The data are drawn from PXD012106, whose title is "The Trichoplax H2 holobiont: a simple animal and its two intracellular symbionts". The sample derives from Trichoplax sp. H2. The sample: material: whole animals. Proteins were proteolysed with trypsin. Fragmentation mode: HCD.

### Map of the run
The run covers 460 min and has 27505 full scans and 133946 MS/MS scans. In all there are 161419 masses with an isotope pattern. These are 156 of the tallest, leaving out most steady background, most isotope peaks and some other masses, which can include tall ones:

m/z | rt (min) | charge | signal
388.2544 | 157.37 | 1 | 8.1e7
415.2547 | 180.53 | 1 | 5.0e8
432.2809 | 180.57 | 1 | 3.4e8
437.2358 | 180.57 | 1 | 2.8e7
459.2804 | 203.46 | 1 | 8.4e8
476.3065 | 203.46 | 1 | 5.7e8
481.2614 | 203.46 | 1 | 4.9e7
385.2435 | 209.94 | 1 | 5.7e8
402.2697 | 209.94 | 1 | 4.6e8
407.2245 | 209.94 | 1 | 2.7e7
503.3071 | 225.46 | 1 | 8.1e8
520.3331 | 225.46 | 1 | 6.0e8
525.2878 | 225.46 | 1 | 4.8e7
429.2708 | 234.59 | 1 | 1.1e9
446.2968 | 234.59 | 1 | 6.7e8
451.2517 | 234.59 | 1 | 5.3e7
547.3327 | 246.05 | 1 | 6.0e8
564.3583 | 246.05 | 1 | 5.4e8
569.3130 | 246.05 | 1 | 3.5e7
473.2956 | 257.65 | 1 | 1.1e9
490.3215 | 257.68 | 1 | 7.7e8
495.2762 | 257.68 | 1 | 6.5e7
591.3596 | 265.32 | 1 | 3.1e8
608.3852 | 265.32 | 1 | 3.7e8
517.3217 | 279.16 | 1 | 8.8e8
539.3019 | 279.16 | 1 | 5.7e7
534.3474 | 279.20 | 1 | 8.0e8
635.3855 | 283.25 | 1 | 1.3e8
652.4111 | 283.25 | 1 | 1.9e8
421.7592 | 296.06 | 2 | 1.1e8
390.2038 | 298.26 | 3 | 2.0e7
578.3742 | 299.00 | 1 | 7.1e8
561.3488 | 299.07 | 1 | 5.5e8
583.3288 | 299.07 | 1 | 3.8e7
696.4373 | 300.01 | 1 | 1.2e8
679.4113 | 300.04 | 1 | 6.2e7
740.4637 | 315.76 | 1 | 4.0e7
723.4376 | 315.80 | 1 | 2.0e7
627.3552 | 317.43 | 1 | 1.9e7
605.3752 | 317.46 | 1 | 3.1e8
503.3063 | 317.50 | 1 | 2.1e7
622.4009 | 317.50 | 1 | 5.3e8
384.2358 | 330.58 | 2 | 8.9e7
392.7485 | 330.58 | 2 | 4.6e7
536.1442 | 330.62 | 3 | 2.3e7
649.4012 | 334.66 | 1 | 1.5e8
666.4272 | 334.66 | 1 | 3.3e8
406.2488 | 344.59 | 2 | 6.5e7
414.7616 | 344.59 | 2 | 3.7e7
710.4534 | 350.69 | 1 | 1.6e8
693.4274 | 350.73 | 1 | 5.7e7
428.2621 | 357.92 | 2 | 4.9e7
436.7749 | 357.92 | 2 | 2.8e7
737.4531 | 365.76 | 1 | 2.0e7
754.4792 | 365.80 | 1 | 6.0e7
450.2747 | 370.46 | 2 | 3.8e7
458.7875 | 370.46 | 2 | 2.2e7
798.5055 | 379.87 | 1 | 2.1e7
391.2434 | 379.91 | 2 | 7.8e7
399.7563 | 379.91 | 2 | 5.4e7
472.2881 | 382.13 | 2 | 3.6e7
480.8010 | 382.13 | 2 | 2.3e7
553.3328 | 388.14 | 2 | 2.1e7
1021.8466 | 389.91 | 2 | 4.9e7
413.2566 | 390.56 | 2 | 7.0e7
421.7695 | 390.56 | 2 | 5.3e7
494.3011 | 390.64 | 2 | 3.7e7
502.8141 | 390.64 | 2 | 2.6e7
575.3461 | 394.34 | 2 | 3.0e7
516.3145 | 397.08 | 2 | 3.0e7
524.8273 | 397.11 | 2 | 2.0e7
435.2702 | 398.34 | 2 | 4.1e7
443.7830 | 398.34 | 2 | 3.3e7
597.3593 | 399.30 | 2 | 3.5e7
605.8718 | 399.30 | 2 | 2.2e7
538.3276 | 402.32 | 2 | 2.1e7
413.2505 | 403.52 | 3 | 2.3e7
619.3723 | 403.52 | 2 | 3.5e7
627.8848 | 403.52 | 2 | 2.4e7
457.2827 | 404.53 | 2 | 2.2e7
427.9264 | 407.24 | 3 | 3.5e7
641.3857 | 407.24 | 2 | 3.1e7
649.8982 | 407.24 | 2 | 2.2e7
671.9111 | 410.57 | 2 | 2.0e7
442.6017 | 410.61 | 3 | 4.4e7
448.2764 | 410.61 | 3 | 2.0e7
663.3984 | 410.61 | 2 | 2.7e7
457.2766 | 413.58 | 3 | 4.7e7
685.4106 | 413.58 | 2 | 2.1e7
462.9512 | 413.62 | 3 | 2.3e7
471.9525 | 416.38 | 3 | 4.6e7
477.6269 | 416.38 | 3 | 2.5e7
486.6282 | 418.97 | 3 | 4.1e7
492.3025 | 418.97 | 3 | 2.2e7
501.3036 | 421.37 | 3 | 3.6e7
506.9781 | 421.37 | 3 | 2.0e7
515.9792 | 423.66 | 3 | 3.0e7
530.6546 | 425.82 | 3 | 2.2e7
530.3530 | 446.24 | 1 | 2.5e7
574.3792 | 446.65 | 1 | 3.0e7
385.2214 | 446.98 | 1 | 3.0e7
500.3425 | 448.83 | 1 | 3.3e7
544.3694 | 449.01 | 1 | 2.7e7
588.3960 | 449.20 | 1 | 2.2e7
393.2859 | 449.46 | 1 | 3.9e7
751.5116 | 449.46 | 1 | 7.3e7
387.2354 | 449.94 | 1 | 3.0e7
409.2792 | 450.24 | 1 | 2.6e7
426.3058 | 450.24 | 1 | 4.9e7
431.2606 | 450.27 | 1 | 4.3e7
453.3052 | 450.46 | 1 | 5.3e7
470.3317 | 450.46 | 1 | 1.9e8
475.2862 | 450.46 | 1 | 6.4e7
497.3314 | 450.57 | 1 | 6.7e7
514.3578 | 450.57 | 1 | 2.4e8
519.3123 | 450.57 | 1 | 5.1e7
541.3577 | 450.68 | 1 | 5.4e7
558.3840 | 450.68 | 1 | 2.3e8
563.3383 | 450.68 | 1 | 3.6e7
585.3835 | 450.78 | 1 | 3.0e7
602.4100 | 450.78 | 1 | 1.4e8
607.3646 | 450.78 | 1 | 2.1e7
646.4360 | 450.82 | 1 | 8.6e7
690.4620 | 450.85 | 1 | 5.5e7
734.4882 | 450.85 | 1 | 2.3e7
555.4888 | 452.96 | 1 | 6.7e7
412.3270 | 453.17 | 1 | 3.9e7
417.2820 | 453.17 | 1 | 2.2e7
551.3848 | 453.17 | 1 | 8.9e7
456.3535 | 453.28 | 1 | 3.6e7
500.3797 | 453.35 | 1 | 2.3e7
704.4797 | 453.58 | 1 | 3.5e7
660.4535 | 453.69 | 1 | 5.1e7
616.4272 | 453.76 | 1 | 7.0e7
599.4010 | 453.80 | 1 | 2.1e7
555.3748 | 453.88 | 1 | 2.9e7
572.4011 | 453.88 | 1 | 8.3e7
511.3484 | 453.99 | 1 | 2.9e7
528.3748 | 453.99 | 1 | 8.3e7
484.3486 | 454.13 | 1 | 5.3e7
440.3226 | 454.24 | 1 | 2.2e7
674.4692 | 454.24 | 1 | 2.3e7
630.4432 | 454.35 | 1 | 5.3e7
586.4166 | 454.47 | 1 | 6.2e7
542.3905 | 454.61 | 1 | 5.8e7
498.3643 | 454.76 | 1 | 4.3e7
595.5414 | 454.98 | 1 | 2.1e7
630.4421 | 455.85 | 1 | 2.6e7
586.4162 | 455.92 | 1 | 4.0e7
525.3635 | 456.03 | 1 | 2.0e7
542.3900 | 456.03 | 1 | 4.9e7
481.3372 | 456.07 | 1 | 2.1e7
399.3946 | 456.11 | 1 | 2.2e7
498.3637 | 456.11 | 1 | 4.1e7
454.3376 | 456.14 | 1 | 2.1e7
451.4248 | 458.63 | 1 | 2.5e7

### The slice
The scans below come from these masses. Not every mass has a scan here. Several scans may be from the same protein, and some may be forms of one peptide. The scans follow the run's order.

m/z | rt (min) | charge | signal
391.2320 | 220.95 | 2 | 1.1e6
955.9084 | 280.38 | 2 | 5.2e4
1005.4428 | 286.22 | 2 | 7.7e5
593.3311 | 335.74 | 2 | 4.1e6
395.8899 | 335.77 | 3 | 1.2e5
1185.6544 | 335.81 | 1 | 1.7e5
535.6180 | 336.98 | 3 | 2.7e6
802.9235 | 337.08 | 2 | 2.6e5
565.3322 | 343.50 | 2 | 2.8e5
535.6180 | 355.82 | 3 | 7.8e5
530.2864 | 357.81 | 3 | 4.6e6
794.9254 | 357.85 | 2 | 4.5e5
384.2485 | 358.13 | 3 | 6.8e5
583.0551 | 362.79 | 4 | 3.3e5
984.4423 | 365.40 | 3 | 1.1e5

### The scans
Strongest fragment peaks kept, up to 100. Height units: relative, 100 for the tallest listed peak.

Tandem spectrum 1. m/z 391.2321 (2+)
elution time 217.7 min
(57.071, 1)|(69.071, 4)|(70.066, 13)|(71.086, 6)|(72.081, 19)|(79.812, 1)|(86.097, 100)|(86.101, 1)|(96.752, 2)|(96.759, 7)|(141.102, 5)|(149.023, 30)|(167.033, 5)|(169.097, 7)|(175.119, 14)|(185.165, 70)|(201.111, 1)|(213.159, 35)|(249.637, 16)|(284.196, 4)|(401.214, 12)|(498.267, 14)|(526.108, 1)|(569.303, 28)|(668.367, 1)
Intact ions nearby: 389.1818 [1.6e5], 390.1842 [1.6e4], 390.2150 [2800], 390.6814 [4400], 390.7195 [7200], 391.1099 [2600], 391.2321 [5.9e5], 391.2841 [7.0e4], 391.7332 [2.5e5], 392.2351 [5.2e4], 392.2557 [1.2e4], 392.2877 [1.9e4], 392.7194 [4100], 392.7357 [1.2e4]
Peaks accounted for: 70.066 Imm-P; 72.081 Imm-V; 86.097 Imm-L/I; 141.102 internal AP-28; 169.097 internal AP; 175.119 y1; 185.165 a2; 213.159 b2; 249.637 y4(2+); 284.196 b3; 401.214 y3; 498.267 y4; 569.303 y5; 668.367 y6
Top hit: IVAPPER, confident
Protein: Actin (actin, Q7YTV5, Trichoplax adhaerens)

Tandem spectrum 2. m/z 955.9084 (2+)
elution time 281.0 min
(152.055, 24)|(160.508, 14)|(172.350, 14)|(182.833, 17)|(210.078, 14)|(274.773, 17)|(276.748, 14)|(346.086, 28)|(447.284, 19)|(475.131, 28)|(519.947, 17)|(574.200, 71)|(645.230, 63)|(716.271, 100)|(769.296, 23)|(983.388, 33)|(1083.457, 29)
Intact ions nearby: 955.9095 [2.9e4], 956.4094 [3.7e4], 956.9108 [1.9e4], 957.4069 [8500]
Peaks accounted for: 346.086 internal DDD; 475.131 b4; 574.200 b5; 645.230 b6; 716.271 b7; 769.296 y7; 983.388 y9
Top hit: (ac)-SDDDVAALVVDNGSGM(ox)C(cam)K, probable
Protein: a variant or close relative of Actin (actin, Q7YTV5, Trichoplax adhaerens)

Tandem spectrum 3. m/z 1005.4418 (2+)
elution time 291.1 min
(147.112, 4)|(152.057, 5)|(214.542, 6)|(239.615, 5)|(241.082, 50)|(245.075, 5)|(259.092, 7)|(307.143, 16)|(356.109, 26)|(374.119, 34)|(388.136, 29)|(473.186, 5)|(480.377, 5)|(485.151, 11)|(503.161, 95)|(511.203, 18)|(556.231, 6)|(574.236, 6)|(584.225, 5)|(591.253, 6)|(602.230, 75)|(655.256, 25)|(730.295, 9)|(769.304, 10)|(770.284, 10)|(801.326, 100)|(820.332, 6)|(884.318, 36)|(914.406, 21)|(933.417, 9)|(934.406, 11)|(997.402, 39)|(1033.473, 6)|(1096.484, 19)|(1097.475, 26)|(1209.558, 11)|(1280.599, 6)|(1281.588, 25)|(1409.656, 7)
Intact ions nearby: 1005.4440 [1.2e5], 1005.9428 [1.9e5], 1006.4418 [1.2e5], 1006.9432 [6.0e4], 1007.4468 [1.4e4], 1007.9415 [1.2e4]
Peaks accounted for: 147.112 y1; 241.082 b2-18; 245.075 internal ED; 259.092 b2; 307.143 y2; 356.109 internal EED-18; 374.119 internal EED; 388.136 b3; 473.186 internal EEDV; 485.151 b4-18; 503.161 b4; 511.203 y4; 574.236 a5; 584.225 b5-18; 591.253 y6-64; 602.230 b5; 655.256 y6; 730.295 b6; 769.304 y7; 801.326 b7; 884.318 y8; 914.406 b8; 997.402 y9; 1096.484 y10; 1209.558 y11; 1280.599 y12
Top hit: (ac)-SEEDVQALVIDNGSGM(ox)C(cam)K, confident
Protein: Actin (actin, Q7YTV5, Trichoplax adhaerens)

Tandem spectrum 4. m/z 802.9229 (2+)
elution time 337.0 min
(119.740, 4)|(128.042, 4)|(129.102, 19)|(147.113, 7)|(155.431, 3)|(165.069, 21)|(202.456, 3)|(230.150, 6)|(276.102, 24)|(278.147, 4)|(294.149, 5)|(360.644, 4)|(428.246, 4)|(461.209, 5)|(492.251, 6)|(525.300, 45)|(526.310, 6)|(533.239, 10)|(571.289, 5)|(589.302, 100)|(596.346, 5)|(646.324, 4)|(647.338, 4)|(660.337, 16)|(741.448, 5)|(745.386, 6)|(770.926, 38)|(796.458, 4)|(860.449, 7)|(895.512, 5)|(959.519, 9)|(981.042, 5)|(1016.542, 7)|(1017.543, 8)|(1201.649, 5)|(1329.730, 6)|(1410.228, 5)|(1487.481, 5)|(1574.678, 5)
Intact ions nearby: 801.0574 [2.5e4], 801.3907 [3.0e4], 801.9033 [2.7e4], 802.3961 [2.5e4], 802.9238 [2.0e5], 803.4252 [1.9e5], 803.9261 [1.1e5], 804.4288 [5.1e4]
Peaks accounted for: 129.102 y1-18; 147.113 y1; 230.150 y2-64; 276.102 b2; 294.149 y2; 492.251 y4; 525.300 y5-64; 533.239 b4; 571.289 y5-18; 589.302 y5; 646.324 b5; 647.338 b12-18(2+); 660.337 y6; 745.386 b6; 770.926 parent-64(2+); 796.458 y8-64; 860.449 y8; 959.519 y9; 1016.542 b9; 1017.543 b9 isotope; 1201.649 y11; 1329.730 y12
Top hit: M(ox)QKEIVSLAPPTM(ox)K, confident
Protein: Actin (actin, Q7YTV5, Trichoplax adhaerens)

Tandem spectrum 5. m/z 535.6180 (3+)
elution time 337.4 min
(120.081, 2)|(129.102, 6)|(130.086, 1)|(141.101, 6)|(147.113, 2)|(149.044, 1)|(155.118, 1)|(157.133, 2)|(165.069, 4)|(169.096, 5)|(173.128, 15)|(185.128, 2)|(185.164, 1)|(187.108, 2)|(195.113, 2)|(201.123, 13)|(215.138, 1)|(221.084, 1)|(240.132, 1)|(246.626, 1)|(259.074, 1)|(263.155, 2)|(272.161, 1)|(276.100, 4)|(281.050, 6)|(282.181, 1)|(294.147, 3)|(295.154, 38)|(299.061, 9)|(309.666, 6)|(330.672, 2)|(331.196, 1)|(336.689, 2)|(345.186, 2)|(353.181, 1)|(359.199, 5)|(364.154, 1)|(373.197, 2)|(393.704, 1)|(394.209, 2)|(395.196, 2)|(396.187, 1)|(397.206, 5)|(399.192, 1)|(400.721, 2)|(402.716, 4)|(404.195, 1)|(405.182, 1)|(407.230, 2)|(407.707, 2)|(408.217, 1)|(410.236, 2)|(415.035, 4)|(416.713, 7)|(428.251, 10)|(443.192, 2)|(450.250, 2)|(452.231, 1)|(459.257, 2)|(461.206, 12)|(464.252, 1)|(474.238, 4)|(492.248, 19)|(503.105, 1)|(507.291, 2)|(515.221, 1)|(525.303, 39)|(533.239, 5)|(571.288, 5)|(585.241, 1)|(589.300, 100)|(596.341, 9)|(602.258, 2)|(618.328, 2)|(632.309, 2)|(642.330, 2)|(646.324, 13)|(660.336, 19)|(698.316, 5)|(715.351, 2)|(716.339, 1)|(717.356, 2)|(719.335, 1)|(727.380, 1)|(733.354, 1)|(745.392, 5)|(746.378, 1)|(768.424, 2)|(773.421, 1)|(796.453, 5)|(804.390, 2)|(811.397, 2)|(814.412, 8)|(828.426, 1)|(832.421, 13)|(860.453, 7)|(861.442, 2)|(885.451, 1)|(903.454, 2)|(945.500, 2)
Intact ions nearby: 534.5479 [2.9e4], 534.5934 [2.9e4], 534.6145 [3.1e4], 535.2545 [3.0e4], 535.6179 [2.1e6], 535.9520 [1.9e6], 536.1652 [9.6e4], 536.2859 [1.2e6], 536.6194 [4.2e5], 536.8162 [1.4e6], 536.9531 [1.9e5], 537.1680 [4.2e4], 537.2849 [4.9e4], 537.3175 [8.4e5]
The same neutral mass as scan 4, in a different charge state and at about the same time. Shared peaks include scan 4's b5, b6, y1, y2, y4, y5, y6 and y8.
Peaks accounted for: 129.102 y1-18; 130.086 y1-17; 141.101 internal AP-28; 147.113 y1; 157.133 internal LA-28; 169.096 internal AP; 173.128 internal SL-28; 185.128 internal LA; 187.108 internal VS; 195.113 internal PP; 201.123 internal SL; 246.626 y4(2+); 259.074 b2-17; 263.155 y5-64(2+); 272.161 internal SLA; 276.100 b2; 282.181 internal LAP; 294.147 y2; 295.154 y5(2+); 330.672 y6(2+); 331.196 y3-64; 373.197 b6(2+); 395.196 y3; 404.195 b3; 407.707 b7-18(2+); 416.713 b7(2+); 428.251 y4-64; 443.192 internal PPTM(ox); 464.252 b8-18(2+); 474.238 y4-18; 492.248 y4; 525.303 y5-64; 533.239 b4; 571.288 y5-18; 589.300 y5; 596.341 y6-64; 618.328 a5; 642.330 y6-18; 646.324 b5; 660.336 y6; 727.380 b6-18; 745.392 b6; 768.424 b7-64; 773.421 y7; 796.453 y8-64; 814.412 b7-18; 832.421 b7; 860.453 y8; 945.500 b8
Top hit: M(ox)QKEIVSLAPPTM(ox)K, confident
Protein: Actin (actin, Q7YTV5, Trichoplax adhaerens)

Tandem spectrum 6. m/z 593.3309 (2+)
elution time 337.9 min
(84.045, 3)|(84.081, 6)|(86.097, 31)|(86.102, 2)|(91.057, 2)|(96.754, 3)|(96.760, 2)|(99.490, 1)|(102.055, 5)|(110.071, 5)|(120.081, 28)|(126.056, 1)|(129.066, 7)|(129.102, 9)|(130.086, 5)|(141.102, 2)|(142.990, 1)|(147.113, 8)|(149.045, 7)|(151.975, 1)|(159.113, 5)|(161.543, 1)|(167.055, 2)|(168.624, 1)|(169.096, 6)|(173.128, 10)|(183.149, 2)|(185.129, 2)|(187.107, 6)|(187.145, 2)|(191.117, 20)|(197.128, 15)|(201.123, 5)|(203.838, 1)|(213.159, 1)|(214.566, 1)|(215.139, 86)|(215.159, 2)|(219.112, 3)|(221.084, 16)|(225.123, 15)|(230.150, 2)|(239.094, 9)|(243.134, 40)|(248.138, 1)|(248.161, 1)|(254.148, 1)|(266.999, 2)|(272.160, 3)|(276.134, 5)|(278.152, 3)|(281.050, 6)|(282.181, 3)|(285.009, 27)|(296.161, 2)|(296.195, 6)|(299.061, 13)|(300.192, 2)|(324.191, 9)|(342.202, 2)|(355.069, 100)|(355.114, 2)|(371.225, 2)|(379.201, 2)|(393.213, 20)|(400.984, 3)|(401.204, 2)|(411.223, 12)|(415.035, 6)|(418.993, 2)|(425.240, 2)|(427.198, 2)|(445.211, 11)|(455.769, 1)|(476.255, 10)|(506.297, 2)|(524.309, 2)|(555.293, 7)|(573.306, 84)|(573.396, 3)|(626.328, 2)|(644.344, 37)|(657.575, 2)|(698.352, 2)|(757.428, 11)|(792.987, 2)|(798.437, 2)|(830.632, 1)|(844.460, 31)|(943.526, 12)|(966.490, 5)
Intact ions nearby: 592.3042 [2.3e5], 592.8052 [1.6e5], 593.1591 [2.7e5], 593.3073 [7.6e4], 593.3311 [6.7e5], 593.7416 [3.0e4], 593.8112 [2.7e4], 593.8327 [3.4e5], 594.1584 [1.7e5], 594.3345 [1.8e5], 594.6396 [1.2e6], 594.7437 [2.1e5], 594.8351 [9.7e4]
Peaks accounted for: 84.045 Imm-E-18; 84.081 Imm-K-17; 86.097 Imm-L/I; 102.055 a1; 129.102 y1-18; 130.086 y1-17; 141.102 internal AP-28; 147.113 y1; 159.113 internal VS-28; 169.096 internal AP; 173.128 internal SL-28; 185.129 internal LA; 187.107 internal VS; 201.123 internal SL; 213.159 internal IV; 215.139 a2; 225.123 b2-18; 243.134 b2; 254.148 internal SLA-18; 272.160 internal SLA; 278.152 y2; 282.181 internal LAP; 296.161 internal PPT; 300.192 internal IVS; 324.191 b3-18; 342.202 b3; 379.201 y3; 411.223 b4-18; 427.198 internal PPTM; 476.255 y4; 524.309 b5-18; 555.293 y5-18; 573.306 y5; 626.328 y6-18; 644.344 y6; 757.428 y7; 844.460 y8; 943.526 y9
Top hit: EIVSLAPPTMK, confident
Protein: Actin (actin, Q7YTV5, Trichoplax adhaerens)

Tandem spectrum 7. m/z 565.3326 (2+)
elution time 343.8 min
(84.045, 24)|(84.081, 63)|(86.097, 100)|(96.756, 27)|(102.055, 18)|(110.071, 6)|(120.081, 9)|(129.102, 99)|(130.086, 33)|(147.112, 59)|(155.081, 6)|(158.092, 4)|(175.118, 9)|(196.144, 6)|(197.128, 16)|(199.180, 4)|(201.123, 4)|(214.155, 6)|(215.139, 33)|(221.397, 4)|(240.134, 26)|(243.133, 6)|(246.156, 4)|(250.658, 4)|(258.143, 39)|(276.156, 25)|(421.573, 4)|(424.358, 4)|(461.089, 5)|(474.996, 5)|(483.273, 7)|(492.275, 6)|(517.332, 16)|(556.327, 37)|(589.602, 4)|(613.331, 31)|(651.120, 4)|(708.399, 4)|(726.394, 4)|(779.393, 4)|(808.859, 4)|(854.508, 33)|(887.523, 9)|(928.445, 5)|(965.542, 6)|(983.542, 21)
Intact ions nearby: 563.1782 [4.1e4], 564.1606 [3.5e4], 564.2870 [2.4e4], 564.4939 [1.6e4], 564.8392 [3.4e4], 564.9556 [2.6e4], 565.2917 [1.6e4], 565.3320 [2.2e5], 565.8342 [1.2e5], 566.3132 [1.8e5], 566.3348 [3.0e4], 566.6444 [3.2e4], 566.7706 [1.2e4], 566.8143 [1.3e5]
Peaks accounted for: 84.045 Imm-E-18; 84.081 Imm-K-17; 86.097 Imm-L/I; 102.055 a1; 129.102 y1-18; 130.086 y1-17; 147.112 y1; 215.139 a2; 243.133 b2; 250.658 y4-17(2+); 258.143 y2-18; 276.156 y2; 483.273 b8-18(2+); 492.275 b8(2+); 517.332 y4; 556.327 parent-18(2+); 613.331 b5; 708.399 b6-18; 854.508 b7; 887.523 y7; 965.542 b8-18; 983.542 b8
Top hit: EIVRDIKEK, possible
Protein: Actin (actin, Q7YTV5, Trichoplax adhaerens), if the peptide is right

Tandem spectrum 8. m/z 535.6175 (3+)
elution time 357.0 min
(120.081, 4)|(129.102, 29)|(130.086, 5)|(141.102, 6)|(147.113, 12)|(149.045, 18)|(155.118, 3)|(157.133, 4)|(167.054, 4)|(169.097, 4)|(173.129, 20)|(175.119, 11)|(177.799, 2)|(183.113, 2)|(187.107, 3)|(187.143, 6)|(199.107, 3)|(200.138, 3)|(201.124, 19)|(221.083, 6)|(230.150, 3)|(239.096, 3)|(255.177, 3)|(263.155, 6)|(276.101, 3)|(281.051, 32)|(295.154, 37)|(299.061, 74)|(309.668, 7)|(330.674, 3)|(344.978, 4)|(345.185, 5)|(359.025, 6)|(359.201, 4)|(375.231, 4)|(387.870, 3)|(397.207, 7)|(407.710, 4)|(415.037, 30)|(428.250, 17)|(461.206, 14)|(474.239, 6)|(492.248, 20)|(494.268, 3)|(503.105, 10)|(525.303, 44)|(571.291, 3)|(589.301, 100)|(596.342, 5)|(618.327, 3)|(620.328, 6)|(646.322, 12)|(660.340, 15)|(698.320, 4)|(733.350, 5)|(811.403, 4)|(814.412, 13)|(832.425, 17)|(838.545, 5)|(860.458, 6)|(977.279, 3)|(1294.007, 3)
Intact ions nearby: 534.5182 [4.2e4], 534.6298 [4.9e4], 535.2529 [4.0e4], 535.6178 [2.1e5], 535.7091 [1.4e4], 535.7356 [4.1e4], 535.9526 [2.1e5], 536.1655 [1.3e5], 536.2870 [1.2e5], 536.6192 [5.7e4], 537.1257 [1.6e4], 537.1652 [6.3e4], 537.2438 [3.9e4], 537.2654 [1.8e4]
Same neutral mass as scan 4, at another charge, but 20 min later. Shared peaks include scan 4's b2, b5, y1, y4, y5, y6 and y8.
Peaks accounted for: 129.102 y1-18; 130.086 y1-17; 147.113 y1; 230.150 y2-64; 263.155 y5-64(2+); 276.101 b2; 295.154 y5(2+); 330.674 y6(2+); 407.710 b7-18(2+); 428.250 y4-64; 474.239 y4-18; 492.248 y4; 525.303 y5-64; 571.291 y5-18; 589.301 y5; 596.342 y6-64; 618.327 a5; 646.322 b5; 660.340 y6; 814.412 b7-18; 832.425 b7; 860.458 y8
Top hit: M(ox)QKEIVSLAPPTM(ox)K, confident
Protein: Actin (actin, Q7YTV5, Trichoplax adhaerens)

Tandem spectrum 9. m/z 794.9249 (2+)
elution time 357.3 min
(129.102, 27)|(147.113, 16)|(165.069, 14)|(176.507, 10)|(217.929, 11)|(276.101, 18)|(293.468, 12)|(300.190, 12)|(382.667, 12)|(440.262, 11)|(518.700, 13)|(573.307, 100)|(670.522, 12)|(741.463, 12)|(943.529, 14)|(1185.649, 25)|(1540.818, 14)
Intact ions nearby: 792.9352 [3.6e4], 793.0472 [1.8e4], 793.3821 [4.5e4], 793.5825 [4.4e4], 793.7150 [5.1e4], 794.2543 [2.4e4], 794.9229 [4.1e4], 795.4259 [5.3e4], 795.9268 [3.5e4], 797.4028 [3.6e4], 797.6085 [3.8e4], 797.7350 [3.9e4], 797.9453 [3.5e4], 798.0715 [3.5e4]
Against scan 8, the neutral mass is about 16.00 Da lighter. The peaks in common include that scan's b2 and y1. Shifted by that mass: that scan's y5 to 573.307.
Peaks accounted for: 129.102 y1-18; 147.113 y1; 276.101 b2; 300.190 internal IVS; 573.307 y5; 943.529 y9; 1185.649 y11
Top hit: M(ox)QKEIVSLAPPTMK, probable
Protein: Actin (actin, Q7YTV5, Trichoplax adhaerens)

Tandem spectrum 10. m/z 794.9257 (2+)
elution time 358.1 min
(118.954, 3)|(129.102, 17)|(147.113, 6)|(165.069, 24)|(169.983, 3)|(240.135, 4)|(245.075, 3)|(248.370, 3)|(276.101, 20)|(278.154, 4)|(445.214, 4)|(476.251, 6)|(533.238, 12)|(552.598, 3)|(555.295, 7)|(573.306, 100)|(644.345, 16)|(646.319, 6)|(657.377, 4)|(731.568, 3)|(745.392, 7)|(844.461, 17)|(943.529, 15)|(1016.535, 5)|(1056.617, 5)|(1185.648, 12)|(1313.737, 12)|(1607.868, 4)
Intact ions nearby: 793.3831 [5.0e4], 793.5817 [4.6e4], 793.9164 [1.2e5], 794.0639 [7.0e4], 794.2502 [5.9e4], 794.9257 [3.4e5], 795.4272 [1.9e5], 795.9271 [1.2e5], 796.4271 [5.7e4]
Same precursor as scan 9. Recurring here: that scan's b2, y1, y5, y9 and y11.
Peaks accounted for: 129.102 y1-18; 147.113 y1; 276.101 b2; 278.154 y2; 476.251 y4; 533.238 b4; 555.295 y5-18; 573.306 y5; 644.345 y6; 646.319 b5; 657.377 y12(2+); 745.392 b6; 844.461 y8; 943.529 y9; 1016.535 b9; 1056.617 y10; 1185.648 y11; 1313.737 y12
Top hit: M(ox)QKEIVSLAPPTMK, confident
Protein: Actin (actin, Q7YTV5, Trichoplax adhaerens)

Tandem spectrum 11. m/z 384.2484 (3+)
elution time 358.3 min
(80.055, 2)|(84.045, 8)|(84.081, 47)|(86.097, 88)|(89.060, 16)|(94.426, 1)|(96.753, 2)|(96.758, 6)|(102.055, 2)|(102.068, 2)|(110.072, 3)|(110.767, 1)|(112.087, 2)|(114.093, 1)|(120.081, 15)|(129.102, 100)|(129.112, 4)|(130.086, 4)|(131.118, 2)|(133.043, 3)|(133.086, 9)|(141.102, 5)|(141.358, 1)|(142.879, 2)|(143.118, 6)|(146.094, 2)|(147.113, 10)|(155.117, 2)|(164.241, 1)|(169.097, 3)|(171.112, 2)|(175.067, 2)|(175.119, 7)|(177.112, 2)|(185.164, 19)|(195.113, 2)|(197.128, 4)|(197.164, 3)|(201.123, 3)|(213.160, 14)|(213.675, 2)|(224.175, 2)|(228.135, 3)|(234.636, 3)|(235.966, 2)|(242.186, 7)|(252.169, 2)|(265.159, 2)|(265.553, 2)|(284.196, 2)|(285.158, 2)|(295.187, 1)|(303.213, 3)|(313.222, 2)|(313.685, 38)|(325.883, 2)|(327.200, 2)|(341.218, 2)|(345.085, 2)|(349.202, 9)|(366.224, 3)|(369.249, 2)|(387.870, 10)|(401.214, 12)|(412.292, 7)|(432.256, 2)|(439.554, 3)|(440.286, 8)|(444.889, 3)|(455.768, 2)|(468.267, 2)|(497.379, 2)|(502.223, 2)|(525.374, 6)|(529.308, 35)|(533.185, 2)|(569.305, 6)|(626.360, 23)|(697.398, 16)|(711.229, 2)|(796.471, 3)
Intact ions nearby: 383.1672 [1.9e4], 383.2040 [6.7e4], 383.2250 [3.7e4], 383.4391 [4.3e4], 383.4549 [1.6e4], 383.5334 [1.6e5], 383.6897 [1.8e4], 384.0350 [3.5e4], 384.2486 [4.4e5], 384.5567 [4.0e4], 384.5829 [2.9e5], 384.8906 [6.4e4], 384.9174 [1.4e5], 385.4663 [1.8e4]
Peaks accounted for: 84.045 Imm-E-18; 84.081 Imm-K-17; 86.097 Imm-L/I; 102.055 Imm-E; 112.087 Imm-R-17; 129.102 y1-18; 129.112 Imm-R; 130.086 y1-17; 147.113 y1; 224.175 b2-18; 242.186 b2; 265.159 y4(2+); 284.196 internal IVA; 303.213 y2; 313.685 y5(2+); 349.202 y6(2+); 412.292 internal KIVA; 432.256 y3; 497.379 a5; 525.374 b5; 529.308 y4; 626.360 y5; 697.398 y6; 796.471 y7
Top hit: IKIVAPPERK, confident
Protein: Actin (actin, Q7YTV5, Trichoplax adhaerens)

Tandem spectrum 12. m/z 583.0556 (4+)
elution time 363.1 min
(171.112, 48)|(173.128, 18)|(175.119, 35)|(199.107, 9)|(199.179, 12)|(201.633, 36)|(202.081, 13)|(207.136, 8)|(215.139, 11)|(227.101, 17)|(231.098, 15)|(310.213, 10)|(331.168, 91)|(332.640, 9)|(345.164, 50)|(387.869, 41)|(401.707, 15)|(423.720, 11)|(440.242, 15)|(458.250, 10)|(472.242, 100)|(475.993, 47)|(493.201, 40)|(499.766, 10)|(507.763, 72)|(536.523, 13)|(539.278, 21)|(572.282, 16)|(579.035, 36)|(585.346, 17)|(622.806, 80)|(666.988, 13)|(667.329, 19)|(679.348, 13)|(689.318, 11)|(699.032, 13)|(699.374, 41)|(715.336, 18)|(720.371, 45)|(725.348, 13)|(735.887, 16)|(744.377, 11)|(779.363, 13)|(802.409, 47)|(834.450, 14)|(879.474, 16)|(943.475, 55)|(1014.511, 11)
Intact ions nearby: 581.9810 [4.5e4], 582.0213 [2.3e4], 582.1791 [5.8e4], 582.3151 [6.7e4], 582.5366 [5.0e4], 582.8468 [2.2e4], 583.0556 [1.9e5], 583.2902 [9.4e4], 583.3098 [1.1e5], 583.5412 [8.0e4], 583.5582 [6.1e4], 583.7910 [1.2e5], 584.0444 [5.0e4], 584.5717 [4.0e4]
Peaks accounted for: 171.112 b2; 175.119 y1; 199.107 internal PE-28; 215.139 internal LT; 227.101 internal PE; 231.098 internal TE; 310.213 internal PVL; 423.720 y7(2+); 440.242 y8-64(2+); 472.242 y8(2+); 493.201 internal PEEH; 507.763 y9(2+); 572.282 y10(2+); 585.346 y5; 622.806 y11(2+); 679.348 y12(2+); 720.371 y19(3+); 735.887 y13(2+); 879.474 y8-64; 943.475 y8; 1014.511 y9
Top hit: VAPEEHPVLLTEAPM(ox)NPKANR, confident
Protein: Actin (actin, Q7YTV5, Trichoplax adhaerens)

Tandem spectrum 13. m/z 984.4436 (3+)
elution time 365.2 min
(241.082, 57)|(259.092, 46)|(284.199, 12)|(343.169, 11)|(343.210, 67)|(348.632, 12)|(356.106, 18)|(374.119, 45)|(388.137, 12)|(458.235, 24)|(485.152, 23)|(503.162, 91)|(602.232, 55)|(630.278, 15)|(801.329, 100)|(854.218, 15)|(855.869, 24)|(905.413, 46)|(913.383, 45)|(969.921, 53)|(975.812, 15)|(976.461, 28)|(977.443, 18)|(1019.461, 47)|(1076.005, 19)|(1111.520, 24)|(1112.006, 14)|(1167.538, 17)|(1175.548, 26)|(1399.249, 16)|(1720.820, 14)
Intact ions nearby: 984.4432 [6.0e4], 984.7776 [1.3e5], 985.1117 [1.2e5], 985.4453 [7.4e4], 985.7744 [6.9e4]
Compared with scan 3, the neutral mass is about 941.44 Da heavier. The peaks in common include scan 3's b2, b3, b4, b5 and b7.
Peaks accounted for: 241.082 b2-18; 259.092 b2; 284.199 internal ALV; 343.210 y3; 356.106 internal EED-18; 374.119 internal EED; 388.137 b3; 458.235 y4; 485.152 b4-18; 503.162 b4; 602.232 b5; 630.278 y6; 801.329 b7; 855.869 y17(2+); 905.413 y9; 913.383 y18(2+); 969.921 y19(2+); 976.461 y10; 1019.461 y20(2+); 1076.005 y21(2+); 1111.520 y22(2+); 1175.548 y23(2+)
Top hit: (ac)-SEEDVQALVIDNGSGMC(cam)KAGFAGDDAPR, confident
Protein: Actin (actin, Q7YTV5, Trichoplax adhaerens)

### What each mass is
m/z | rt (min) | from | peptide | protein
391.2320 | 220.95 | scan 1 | IVAPPER | actin
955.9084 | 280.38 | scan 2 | (ac)-SDDDVAALVVDNGSGM(ox)C(cam)K | a variant or close relative of actin
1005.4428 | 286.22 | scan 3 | (ac)-SEEDVQALVIDNGSGM(ox)C(cam)K | actin
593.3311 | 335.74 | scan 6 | EIVSLAPPTMK | actin
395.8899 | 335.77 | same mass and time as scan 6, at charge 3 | EIVSLAPPTMK | actin
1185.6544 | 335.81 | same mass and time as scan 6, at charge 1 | EIVSLAPPTMK | actin
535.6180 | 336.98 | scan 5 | M(ox)QKEIVSLAPPTM(ox)K | actin
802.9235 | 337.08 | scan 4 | M(ox)QKEIVSLAPPTM(ox)K | actin
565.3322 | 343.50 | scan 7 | EIVRDIKEK (uncertain) | actin, if the peptide is right
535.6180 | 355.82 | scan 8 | M(ox)QKEIVSLAPPTM(ox)K | actin
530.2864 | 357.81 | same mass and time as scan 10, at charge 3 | M(ox)QKEIVSLAPPTMK | actin
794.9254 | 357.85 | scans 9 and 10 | M(ox)QKEIVSLAPPTMK | actin
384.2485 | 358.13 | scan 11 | IKIVAPPERK | actin
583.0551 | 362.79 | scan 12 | VAPEEHPVLLTEAPM(ox)NPKANR | actin
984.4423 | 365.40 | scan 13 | (ac)-SEEDVQALVIDNGSGMC(cam)KAGFAGDDAPR | actin

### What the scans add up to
- Scans 1, 2, 3, 4, 5, 6, 8, 9, 10, 11, 12 and 13: 8 peptides of Actin (actin, Q7YTV5, Trichoplax adhaerens) or of its close relatives. Scan 7 may belong here too.